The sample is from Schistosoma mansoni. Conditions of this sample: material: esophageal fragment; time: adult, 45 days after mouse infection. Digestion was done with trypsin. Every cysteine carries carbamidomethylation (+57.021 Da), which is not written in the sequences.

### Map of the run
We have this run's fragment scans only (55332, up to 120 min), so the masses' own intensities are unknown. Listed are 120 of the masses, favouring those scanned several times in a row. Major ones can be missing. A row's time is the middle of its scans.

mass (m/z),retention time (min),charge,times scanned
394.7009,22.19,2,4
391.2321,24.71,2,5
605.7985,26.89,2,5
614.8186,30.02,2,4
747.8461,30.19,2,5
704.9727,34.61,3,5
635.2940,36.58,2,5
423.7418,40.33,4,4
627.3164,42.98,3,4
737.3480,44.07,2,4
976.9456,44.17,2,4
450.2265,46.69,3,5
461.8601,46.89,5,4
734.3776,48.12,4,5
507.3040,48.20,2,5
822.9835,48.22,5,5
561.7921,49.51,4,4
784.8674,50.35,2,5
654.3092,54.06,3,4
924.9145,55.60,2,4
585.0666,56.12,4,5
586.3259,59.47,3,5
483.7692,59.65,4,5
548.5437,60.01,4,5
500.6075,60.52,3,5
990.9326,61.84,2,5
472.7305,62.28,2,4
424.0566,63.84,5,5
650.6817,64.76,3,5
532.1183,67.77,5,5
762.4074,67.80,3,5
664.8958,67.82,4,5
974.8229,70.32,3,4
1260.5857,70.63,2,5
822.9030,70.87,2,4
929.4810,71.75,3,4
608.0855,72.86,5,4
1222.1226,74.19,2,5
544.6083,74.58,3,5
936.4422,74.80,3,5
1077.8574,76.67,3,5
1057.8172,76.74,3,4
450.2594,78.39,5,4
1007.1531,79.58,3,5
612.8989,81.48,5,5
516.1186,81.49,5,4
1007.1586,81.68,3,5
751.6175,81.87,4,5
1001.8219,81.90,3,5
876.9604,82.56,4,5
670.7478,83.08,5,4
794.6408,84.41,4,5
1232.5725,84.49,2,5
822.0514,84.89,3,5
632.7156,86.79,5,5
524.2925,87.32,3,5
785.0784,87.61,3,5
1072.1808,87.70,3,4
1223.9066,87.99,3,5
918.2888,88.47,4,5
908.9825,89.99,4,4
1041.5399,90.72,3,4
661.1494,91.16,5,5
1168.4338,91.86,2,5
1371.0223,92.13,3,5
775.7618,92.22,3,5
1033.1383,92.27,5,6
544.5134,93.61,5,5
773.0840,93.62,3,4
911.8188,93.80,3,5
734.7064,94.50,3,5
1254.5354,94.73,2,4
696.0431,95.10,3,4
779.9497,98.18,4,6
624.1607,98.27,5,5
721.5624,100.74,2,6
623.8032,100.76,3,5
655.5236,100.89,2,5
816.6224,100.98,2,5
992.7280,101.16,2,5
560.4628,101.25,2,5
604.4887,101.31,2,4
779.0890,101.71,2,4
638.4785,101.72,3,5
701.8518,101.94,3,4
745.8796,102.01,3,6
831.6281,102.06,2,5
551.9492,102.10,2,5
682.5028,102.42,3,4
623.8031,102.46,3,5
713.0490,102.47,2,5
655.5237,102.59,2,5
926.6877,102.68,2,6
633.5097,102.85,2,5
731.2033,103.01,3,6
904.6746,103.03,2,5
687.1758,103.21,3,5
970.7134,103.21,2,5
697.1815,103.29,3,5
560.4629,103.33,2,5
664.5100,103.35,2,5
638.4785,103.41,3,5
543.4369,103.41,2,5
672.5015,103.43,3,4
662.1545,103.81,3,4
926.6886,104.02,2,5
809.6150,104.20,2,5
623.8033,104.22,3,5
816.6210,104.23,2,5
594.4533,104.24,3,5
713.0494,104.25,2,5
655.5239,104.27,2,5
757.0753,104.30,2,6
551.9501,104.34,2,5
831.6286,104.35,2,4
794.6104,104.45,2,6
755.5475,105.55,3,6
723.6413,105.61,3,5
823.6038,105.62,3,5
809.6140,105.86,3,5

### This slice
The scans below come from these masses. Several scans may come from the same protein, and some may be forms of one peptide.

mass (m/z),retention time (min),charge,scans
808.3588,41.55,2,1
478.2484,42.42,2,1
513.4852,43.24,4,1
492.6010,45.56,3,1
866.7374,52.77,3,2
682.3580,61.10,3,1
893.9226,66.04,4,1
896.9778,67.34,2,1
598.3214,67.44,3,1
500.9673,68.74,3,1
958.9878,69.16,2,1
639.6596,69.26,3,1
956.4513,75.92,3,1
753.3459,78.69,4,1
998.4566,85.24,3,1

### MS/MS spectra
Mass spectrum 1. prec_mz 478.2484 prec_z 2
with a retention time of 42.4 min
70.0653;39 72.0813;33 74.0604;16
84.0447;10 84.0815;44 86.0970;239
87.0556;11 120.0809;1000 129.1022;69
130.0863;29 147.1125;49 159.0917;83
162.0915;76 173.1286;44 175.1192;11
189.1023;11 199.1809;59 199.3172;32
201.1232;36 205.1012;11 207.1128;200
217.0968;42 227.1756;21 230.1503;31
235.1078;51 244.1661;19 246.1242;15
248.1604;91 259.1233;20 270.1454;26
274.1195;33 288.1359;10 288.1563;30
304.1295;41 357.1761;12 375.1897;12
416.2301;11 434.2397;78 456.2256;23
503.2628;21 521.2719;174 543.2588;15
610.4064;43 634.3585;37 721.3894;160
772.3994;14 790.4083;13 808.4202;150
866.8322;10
Candidate: FSSISWTK
Conf.: 99%
Matched peaks: 120.08 = F immonium | 86.10 = L/I immonium | 207.11 = a2 | 521.27 = y4 | 721.39 = y6 | 808.42 = y7 | 248.16 = y2 | 159.09 = W immonium | 434.24 = y3 | 129.10 = y1-H2O | 235.11 = b2 | 147.11 = y1 | 173.13 = internal SI-CO | 84.08 = K-NH3 immonium | 217.10 = b2-H2O | 304.13 = b3-H2O | 634.36 = y5 | 201.12 = internal SI | 274.12 = internal SW | 230.15 = y2-H2O | 288.16 = internal SSI | 130.09 = y1-NH3 | 270.15 = internal SSI-H2O | 503.26 = y4-H2O | 74.06 = T immonium | 246.12 = internal SW-CO | 790.41 = y7-H2O | 375.19 = internal SSIS | 416.23 = y3-H2O | 288.14 = internal WT

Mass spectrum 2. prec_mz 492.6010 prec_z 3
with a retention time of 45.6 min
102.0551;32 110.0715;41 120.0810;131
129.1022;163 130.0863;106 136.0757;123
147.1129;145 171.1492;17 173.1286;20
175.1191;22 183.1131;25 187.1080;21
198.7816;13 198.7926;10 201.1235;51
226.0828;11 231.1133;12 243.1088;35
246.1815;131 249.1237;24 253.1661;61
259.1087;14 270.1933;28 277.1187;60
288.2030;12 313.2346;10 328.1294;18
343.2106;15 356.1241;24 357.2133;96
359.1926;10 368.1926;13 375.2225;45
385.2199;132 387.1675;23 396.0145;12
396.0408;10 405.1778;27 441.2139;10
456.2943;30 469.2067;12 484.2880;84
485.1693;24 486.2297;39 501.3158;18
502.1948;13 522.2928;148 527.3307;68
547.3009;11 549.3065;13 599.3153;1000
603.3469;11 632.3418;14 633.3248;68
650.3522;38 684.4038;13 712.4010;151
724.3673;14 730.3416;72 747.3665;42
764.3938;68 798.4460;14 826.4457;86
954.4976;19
Candidate: IRDVDLNQFEVK
Conf.: 99%
Matched peaks: 599.32 = b5 | 129.10 = y1-H2O | 712.40 = b6 | 522.29 = y4 | 147.11 = y1 | 385.22 = b3 | 120.08 = F immonium | 246.18 = y2 | 130.09 = y1-NH3 | 357.21 = y3-H2O | 826.45 = b7 | 484.29 = b4 | 633.32 = y5-NH3 | 764.39 = y6 | 253.17 = b2-NH3 | 277.12 = internal FE | 375.22 = y3 | 747.37 = y6-NH3 | 486.23 = internal RDVD | 650.35 = y5 | 243.11 = internal NQ | 102.06 = E immonium | 456.29 = a4 | 270.19 = b2 | 405.18 = internal QFE | 249.12 = internal FE-CO | 387.17 = internal QFE-H2O | 954.50 = b8 | 798.45 = a7 | 632.34 = y5-H2O | 259.11 = internal FE-H2O | 684.40 = a6 | 368.19 = b3-NH3

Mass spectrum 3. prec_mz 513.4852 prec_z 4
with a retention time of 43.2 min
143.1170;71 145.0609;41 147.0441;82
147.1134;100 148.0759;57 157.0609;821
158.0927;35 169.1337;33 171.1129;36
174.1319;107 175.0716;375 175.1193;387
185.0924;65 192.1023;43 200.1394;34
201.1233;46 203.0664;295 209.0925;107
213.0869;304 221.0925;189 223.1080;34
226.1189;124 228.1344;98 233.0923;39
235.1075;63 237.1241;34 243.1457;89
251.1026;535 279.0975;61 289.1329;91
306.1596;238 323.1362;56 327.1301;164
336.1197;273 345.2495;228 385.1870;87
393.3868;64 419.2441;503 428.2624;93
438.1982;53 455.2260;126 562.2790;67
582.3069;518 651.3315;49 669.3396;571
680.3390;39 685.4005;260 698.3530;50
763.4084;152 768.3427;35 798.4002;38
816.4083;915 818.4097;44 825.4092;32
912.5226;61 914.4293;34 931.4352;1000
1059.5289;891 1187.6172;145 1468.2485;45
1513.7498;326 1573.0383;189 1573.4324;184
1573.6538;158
Candidate: SDYGDPDNKKDFSYLMR
Conf.: 99%
Matched peaks: 931.44 = y7 | 816.41 = y6 | 1059.53 = y8 | 669.34 = y5 | 251.10 = internal SY | 582.31 = y4 | 419.24 = y3 | 175.12 = y1 | 175.07 = a2 | 1513.75 = y12 | 213.09 = internal DP | 203.07 = b2 | 336.12 = internal DYG | 306.16 = y2 | 221.09 = internal YG | 327.13 = internal PDN | 1187.62 = y9 | 455.23 = internal PDNK | 289.13 = y2-NH3 | 243.15 = internal NK | 185.09 = internal DP-CO | 235.11 = internal FS | 279.10 = internal DY | 651.33 = y10 2+ | 233.09 = internal SY-H2O | 798.40 = y6-H2O | 158.09 = y1-NH3 | 223.11 = internal SY-CO

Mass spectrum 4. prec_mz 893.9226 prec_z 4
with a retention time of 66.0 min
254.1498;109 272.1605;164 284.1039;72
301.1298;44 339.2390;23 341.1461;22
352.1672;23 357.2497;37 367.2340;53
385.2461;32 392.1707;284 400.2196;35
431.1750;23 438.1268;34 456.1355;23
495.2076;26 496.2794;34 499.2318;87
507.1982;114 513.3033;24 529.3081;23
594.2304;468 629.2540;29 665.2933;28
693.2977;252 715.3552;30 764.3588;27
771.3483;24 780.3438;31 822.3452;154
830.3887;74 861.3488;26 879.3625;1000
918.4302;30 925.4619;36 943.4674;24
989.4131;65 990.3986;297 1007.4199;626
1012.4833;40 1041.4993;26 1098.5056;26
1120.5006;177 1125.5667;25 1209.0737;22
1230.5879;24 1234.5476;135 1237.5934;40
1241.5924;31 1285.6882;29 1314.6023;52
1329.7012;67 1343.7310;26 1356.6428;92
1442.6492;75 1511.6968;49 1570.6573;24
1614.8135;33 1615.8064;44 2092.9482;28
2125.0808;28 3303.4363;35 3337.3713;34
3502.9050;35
Candidate: LGTLQSDDILCLERPDQPTWNIQGEVSDCGR
Conf.: 99%
Matched peaks: 879.36 = y8 | 1007.42 = y9 | 594.23 = y5 | 990.40 = y9-NH3 | 392.17 = y3 | 693.30 = y6 | 1120.50 = y10 | 272.16 = b3 | 822.35 = y7 | 1234.55 = y11 | 507.20 = y4 | 254.15 = b3-H2O | 499.23 = internal PTWN | 830.39 = b8 | 989.41 = y9-H2O | 367.23 = b4-H2O | 301.13 = internal WN | 1615.81 = b14 isotope | 357.25 = a4 | 925.46 = b9-H2O | 400.22 = internal GTLQ | 496.28 = b5-NH3 | 1614.81 = b14 | 385.25 = b4 | 715.36 = b7 | 495.21 = y9-H2O 2+ | 861.35 = y8-H2O | 513.30 = b5 | 943.47 = b9 | 431.18 = y8-H2O 2+ | 341.15 = internal PDQ

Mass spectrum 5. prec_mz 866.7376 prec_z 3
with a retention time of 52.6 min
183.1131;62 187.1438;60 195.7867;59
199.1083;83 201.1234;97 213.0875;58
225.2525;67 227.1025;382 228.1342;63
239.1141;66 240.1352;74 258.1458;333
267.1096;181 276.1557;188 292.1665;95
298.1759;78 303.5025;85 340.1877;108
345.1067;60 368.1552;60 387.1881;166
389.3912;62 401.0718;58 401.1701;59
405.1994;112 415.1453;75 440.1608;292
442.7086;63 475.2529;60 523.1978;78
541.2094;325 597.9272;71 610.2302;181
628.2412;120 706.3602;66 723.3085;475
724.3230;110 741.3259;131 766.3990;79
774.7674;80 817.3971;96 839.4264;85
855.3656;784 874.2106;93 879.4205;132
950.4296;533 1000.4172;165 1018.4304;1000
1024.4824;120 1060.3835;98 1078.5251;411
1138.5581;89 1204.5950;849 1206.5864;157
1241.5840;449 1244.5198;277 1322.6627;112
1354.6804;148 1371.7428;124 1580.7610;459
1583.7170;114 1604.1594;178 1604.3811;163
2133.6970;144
Candidate: (ac)-MEHTSINYPEIYKDESTIEEK
Conf.: 99%
Matched peaks: 1018.43 = b8 | 855.37 = b7 | 950.43 = y8 | 723.31 = b6-H2O | 1580.76 = y13 | 1241.58 = y10 | 1078.53 = y9 | 227.10 = internal PE | 258.15 = y2-H2O | 541.21 = b4 | 440.16 = b3 | 1244.52 = b10 | 276.16 = y2 | 267.11 = internal EH | 610.23 = b5-H2O | 387.19 = y3-H2O | 1000.42 = b8-H2O | 1354.68 = y11 | 741.33 = b6 | 628.24 = b5 | 405.20 = y3 | 340.19 = internal PEI | 201.12 = internal SI | 817.40 = y7-H2O | 292.17 = internal YK | 199.11 = internal PE-CO | 523.20 = b4-H2O | 239.11 = internal HT | 706.36 = y6 | 228.13 = internal IN | 183.11 = internal SI-H2O | 368.16 = internal EHT

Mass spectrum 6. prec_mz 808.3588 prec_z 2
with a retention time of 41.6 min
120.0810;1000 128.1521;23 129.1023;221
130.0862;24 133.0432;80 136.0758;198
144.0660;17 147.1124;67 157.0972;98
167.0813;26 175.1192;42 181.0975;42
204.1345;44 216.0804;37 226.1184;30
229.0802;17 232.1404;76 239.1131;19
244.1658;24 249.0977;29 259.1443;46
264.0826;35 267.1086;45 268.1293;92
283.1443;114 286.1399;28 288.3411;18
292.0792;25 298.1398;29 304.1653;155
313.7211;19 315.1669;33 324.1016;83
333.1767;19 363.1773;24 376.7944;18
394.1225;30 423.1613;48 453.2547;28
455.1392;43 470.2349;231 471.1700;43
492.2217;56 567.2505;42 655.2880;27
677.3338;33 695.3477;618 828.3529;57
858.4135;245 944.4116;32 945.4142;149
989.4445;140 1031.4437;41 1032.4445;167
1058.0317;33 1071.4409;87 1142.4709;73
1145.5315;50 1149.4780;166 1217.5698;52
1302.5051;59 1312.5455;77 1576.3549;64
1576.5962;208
Candidate: GVFYCMYPQHEGK
Conf.: 99%
Matched peaks: 120.08 = F immonium | 695.35 = y6 | 858.41 = y7 | 470.23 = y4 | 129.10 = a2 | 136.08 = Y immonium | 1149.48 = y9 | 304.17 = b3 | 989.44 = y8 | 157.10 = b2 | 324.10 = internal YC | 133.04 = C(cam) immonium | 1312.55 = y10 | 147.11 = y1 | 492.22 = internal PQHE | 267.11 = internal HE | 204.13 = y2 | 455.14 = internal YCM | 471.17 = internal FYC | 264.08 = internal CM-CO | 315.17 = y3-H2O | 677.33 = y6-H2O | 226.12 = internal PQ | 249.10 = internal HE-H2O | 292.08 = internal CM | 363.18 = internal PQH | 130.09 = y1-NH3 | 239.11 = internal HE-CO | 333.18 = y3

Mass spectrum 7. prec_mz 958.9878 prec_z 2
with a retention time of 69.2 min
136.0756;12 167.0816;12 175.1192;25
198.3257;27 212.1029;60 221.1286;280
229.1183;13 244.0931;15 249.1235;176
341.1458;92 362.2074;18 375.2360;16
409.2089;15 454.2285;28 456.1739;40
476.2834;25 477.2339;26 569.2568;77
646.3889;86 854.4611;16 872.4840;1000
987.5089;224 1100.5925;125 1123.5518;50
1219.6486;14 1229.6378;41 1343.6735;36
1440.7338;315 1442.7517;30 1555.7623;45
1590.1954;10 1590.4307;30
Candidate: TFLDPNEIDPEGLTSLR
Conf.: 99%
Matched peaks: 872.48 = y8 | 1440.73 = y13 | 221.13 = a2 | 987.51 = y9 | 249.12 = b2 | 1100.59 = y10 | 341.15 = internal PNE | 646.39 = y6 | 569.26 = internal PNEID | 212.10 = internal PN | 1555.76 = y14 | 1229.64 = y11 | 456.17 = internal DPNE | 1343.67 = y12 | 454.23 = internal PNEI | 477.23 = b4 | 175.12 = y1 | 476.28 = y4 | 362.21 = b3 | 375.24 = y3 | 244.09 = internal NE | 229.12 = internal LD

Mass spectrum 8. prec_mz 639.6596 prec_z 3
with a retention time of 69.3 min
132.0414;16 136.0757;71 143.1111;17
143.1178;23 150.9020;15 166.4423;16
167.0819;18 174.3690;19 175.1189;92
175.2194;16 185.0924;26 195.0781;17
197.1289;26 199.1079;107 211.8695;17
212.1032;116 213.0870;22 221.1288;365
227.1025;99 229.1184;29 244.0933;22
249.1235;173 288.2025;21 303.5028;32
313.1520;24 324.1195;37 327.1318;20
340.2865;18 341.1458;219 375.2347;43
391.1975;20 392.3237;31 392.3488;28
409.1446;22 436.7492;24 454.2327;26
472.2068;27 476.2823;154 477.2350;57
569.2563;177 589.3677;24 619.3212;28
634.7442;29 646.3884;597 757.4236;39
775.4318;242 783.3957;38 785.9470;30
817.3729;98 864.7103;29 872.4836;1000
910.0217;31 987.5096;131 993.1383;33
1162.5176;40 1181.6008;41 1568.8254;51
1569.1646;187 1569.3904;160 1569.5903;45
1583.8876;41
The same neutral mass as scan 7, at another charge and at about the same time. The peaks in common include that scan's b2, b4, y1, y3, y4, y6, y8 and y9.
Candidate: TFLDPNEIDPEGLTSLR
Conf.: 99%
Matched peaks: 872.48 = y8 | 646.39 = y6 | 221.13 = a2 | 775.43 = y7 | 341.15 = internal PNE | 569.26 = internal PNEID | 249.12 = b2 | 476.28 = y4 | 987.51 = y9 | 212.10 = internal PN | 199.11 = internal PE-CO | 227.10 = internal PE | 817.37 = b7 | 175.12 = y1 | 477.24 = b4 | 375.23 = y3 | 757.42 = y7-H2O | 229.12 = internal LD | 472.21 = internal NEID | 454.23 = internal PNEI | 185.09 = internal DP-CO | 589.37 = y5 | 436.75 = y8 2+ | 213.09 = internal DP | 244.09 = internal NE | 288.20 = y2 | 327.13 = internal DPN

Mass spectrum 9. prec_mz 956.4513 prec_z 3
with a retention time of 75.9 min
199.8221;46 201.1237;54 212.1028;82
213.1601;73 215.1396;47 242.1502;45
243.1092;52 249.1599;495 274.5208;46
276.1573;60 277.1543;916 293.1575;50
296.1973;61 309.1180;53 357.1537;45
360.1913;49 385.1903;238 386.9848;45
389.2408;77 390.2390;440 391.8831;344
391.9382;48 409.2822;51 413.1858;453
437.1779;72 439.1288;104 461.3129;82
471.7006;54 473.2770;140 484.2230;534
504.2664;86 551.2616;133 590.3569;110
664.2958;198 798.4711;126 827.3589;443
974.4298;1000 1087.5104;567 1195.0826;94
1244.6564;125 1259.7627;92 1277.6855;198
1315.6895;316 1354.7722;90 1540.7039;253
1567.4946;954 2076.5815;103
Candidate: YLLVTLYDGCEPNNQLFYCDLEK
Conf.: 99%
Matched peaks: 974.43 = y7 | 277.15 = b2 | 1087.51 = y8 | 249.16 = a2 | 827.36 = y6 | 390.24 = b3 | 1540.70 = y12 | 664.30 = y5 | 590.36 = b5 | 439.13 = internal YCD | 504.27 = y4 | 212.10 = internal PN | 389.24 = y3 | 213.16 = internal LV | 276.16 = y2 | 201.12 = internal VT | 243.11 = internal NQ | 215.14 = internal TL | 357.15 = internal NNQ | 242.15 = internal QL

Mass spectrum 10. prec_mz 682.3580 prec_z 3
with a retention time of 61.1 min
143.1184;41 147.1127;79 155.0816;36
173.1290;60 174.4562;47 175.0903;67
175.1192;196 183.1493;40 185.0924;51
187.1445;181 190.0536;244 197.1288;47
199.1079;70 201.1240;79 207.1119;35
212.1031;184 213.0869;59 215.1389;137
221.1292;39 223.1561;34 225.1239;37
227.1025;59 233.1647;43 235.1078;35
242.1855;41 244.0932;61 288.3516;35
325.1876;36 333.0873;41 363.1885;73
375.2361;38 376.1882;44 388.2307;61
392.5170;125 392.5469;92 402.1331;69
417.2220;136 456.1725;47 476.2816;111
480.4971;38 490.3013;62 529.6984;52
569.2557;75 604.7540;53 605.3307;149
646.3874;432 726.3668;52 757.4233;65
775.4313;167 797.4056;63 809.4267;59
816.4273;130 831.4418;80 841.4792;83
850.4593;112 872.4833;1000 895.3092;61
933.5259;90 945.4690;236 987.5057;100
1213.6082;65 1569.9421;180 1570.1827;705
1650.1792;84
Against scan 7, the neutral mass is about 128.09 Da heavier. Shared peaks include that scan's y1, y3, y4, y6, y8 and y9. Shifted by that mass: that scan's b3 to 490.30 (b4 here), b4 to 605.33 (b5 here).
Candidate: KTFLDPNEIDPEGLTSLR
Conf.: 99%
Matched peaks: 872.48 = y8 | 646.39 = y6 | 945.47 = b8 | 175.12 = y1 | 775.43 = y7 | 605.33 = b5 | 816.43 = b7 | 476.28 = y4 | 987.51 = y9 | 569.26 = internal PNEID | 757.42 = y7-H2O | 490.30 = b4 | 456.17 = internal DPNE | 376.19 = internal FLD | 375.24 = y3

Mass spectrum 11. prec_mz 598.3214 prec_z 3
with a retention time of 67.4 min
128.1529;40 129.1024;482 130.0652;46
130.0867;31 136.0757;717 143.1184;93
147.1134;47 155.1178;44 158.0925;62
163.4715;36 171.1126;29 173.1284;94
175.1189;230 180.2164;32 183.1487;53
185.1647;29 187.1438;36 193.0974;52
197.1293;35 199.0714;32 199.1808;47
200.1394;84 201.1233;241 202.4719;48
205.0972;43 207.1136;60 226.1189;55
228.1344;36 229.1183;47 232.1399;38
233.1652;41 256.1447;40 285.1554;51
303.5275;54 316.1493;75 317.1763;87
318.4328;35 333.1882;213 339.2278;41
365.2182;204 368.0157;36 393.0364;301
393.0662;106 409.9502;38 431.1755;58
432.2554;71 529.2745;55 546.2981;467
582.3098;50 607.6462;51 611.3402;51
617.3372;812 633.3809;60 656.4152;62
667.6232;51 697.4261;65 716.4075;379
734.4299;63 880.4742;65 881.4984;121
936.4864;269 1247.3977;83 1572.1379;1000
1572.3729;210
Candidate: ISDIDISLGYVANVTGR
Conf.: 99%
Matched peaks: 617.34 = y6 | 136.08 = Y immonium | 546.30 = y5 | 716.41 = y7 | 936.49 = y9 | 201.12 = b2 | 175.12 = y1 | 333.19 = y3 | 173.13 = a2 | 143.12 = internal LG-CO | 316.15 = b3 | 432.26 = y4 | 158.09 = y1-NH3 | 431.18 = internal SDID | 529.27 = y5-NH3 | 285.16 = internal VAN | 229.12 = internal DI | 232.14 = y2 | 171.11 = internal LG

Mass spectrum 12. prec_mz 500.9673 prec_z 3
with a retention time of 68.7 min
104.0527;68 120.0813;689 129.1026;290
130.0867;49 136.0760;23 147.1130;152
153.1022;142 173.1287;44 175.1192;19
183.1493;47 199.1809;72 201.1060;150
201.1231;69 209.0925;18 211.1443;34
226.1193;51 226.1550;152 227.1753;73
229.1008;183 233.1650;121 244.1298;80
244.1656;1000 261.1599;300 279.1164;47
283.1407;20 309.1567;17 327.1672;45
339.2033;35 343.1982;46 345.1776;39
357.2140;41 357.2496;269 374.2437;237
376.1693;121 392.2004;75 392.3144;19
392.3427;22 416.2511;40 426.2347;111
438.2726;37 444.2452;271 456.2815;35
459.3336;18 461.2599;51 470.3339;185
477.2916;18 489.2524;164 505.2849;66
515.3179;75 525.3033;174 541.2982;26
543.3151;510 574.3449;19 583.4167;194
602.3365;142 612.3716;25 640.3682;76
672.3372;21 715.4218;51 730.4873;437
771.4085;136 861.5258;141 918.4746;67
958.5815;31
Candidate: DKTVVPMFLILPK
Conf.: 99%
Matched peaks: 244.17 = y2 | 120.08 = F immonium | 543.32 = b5 | 730.49 = y6 | 261.16 = internal FL | 129.10 = y1-H2O | 444.25 = b4 | 357.25 = y3 | 374.24 = internal FLI | 583.42 = y5 | 470.33 = y4 | 229.10 = internal PM | 525.30 = b5-H2O | 489.25 = internal PMFL | 147.11 = y1 | 226.16 = y2-H2O | 201.11 = internal PM-CO | 602.34 = internal PMFLI | 861.53 = y7 | 771.41 = b7 | 233.17 = internal FL-CO | 376.17 = internal PMF | 426.23 = b4-H2O | 244.13 = b2 | 640.37 = b6 | 392.20 = internal MFL | 515.32 = a5 | 227.18 = internal LI | 199.18 = internal LI-CO | 201.12 = internal TV | 104.05 = M immonium | 918.47 = b8 | 505.28 = internal MFLI | 226.12 = b2-H2O | 715.42 = internal PMFLIL | 130.09 = y1-NH3 | 183.15 = internal LP-CO | 279.12 = internal MF | 327.17 = b3-H2O | 173.13 = internal TV-CO | 416.25 = a4 | 345.18 = b3 | 211.14 = internal LP | 958.58 = y8 | 612.37 = a6

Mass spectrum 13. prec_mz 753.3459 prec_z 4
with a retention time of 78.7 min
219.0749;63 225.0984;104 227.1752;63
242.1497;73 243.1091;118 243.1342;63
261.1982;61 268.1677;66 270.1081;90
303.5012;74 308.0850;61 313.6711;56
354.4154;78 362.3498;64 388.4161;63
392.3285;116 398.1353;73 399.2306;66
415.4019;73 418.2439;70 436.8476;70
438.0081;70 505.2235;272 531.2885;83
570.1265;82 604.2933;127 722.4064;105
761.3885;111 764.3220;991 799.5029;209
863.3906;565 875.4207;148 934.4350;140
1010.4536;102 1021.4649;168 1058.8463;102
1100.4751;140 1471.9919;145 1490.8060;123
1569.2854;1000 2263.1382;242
Candidate: QNWEDLIHHNMESLLESAVCVNEDK
Conf.: 90%
Matched peaks: 764.32 = y6 | 863.39 = y7 | 505.22 = y4 | 1021.46 = y9 | 934.44 = y8 | 604.29 = y5 | 243.11 = b2 | 225.10 = b2-H2O

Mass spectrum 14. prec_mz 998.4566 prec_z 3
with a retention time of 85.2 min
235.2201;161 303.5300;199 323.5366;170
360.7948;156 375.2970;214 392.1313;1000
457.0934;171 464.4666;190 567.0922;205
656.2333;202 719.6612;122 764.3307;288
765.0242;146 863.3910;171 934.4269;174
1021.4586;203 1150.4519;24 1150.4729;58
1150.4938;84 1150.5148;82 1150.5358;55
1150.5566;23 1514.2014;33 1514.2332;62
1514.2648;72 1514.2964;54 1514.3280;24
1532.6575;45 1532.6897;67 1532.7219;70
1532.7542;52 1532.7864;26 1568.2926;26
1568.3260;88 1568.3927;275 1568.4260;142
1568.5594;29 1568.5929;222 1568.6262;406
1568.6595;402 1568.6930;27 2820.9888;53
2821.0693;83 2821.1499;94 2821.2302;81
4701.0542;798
Relative to scan 13, the neutral mass is about 17.01 Da lighter. Shared peaks include scan 13's y6, y7, y8 and y9.
Candidate: (pyro)-QNWEDLIHHNMESLLESAVCVNEDK
Conf.: 90%
Matched peaks: 764.33 = y6 | 1021.46 = y9 | 656.23 = b5 | 934.43 = y8 | 863.39 = y7 | 1150.51 = y10

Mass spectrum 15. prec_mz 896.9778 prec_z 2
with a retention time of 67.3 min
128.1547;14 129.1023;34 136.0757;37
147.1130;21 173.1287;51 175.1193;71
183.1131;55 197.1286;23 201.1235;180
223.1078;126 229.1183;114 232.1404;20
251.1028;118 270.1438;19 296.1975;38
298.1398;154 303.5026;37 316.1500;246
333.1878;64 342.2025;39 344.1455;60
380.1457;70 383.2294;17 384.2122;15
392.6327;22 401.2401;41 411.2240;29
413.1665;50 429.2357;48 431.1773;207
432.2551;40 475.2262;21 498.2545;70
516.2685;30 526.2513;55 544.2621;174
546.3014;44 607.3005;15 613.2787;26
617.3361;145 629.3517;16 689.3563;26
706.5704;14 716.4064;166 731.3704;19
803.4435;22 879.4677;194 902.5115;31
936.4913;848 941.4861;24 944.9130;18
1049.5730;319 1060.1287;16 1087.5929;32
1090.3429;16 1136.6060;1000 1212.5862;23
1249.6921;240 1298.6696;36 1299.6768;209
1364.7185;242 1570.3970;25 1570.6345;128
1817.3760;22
The same neutral mass as scan 11, at another charge and at about the same time. The peaks in common include that scan's y1, y2, y3, y4, y5, y6, y7 and y9.
Candidate: ISDIDISLGYVANVTGR
Conf.: 99%
Matched peaks: 1136.61 = y11 | 936.49 = y9 | 1049.57 = y10 | 316.15 = b3 | 1364.72 = y13 | 1249.69 = y12 | 431.18 = internal SDID | 879.47 = y8 | 201.12 = b2 | 544.26 = b5 | 716.41 = y7 | 298.14 = b3-H2O | 617.34 = y6 | 229.12 = internal DI | 175.12 = y1 | 333.19 = y3 | 344.15 = internal DID | 183.11 = b2-H2O | 526.25 = b5-H2O | 173.13 = a2 | 429.24 = b4 | 546.30 = y5 | 401.24 = a4 | 432.26 = y4 | 342.20 = internal IDI | 136.08 = Y immonium | 516.27 = a5 | 411.22 = b4-H2O | 232.14 = y2

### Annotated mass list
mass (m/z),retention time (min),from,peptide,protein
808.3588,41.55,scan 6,GVFYCMYPQHEGK,Prolyl endopeptidase (W8GKU3)
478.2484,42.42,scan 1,FSSISWTK,Prolyl endopeptidase (W8GKU3)
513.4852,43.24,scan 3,SDYGDPDNKKDFSYLMR,Prolyl endopeptidase (W8GKU3)
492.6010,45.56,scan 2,IRDVDLNQFEVK,Prolyl endopeptidase (W8GKU3)
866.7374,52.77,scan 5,(ac)-MEHTSINYPEIYKDESTIEEK,Prolyl endopeptidase (W8GKU3)
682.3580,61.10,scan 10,KTFLDPNEIDPEGLTSLR,Prolyl endopeptidase (W8GKU3)
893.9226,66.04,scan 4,LGTLQSDDILCLERPDQPTWNIQGEVSDCGR,Prolyl endopeptidase (W8GKU3)
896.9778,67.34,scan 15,ISDIDISLGYVANVTGR,Prolyl endopeptidase (W8GKU3)
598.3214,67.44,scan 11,ISDIDISLGYVANVTGR,Prolyl endopeptidase (W8GKU3)
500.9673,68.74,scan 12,DKTVVPMFLILPK,Prolyl endopeptidase (W8GKU3)
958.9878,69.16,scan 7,TFLDPNEIDPEGLTSLR,Prolyl endopeptidase (W8GKU3)
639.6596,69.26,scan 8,TFLDPNEIDPEGLTSLR,Prolyl endopeptidase (W8GKU3)
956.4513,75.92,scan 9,YLLVTLYDGCEPNNQLFYCDLEK,Prolyl endopeptidase (W8GKU3)
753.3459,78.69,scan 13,QNWEDLIHHNMESLLESAVCVNEDK,Prolyl endopeptidase (W8GKU3)
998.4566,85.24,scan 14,(pyro)-QNWEDLIHHNMESLLESAVCVNEDK,Prolyl endopeptidase (W8GKU3)

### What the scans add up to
- Scans 1, 2, 3, 4, 5, 6, 7, 8, 9, 10, 11, 12, 13, 14 and 15: 12 peptides of Prolyl endopeptidase (W8GKU3). These scans cover residues 1-21, 113-130, 175-182, 186-198, 217-270, 326-350, 374-390, 429-440, 448-460 and 599-615 of its 712 residues.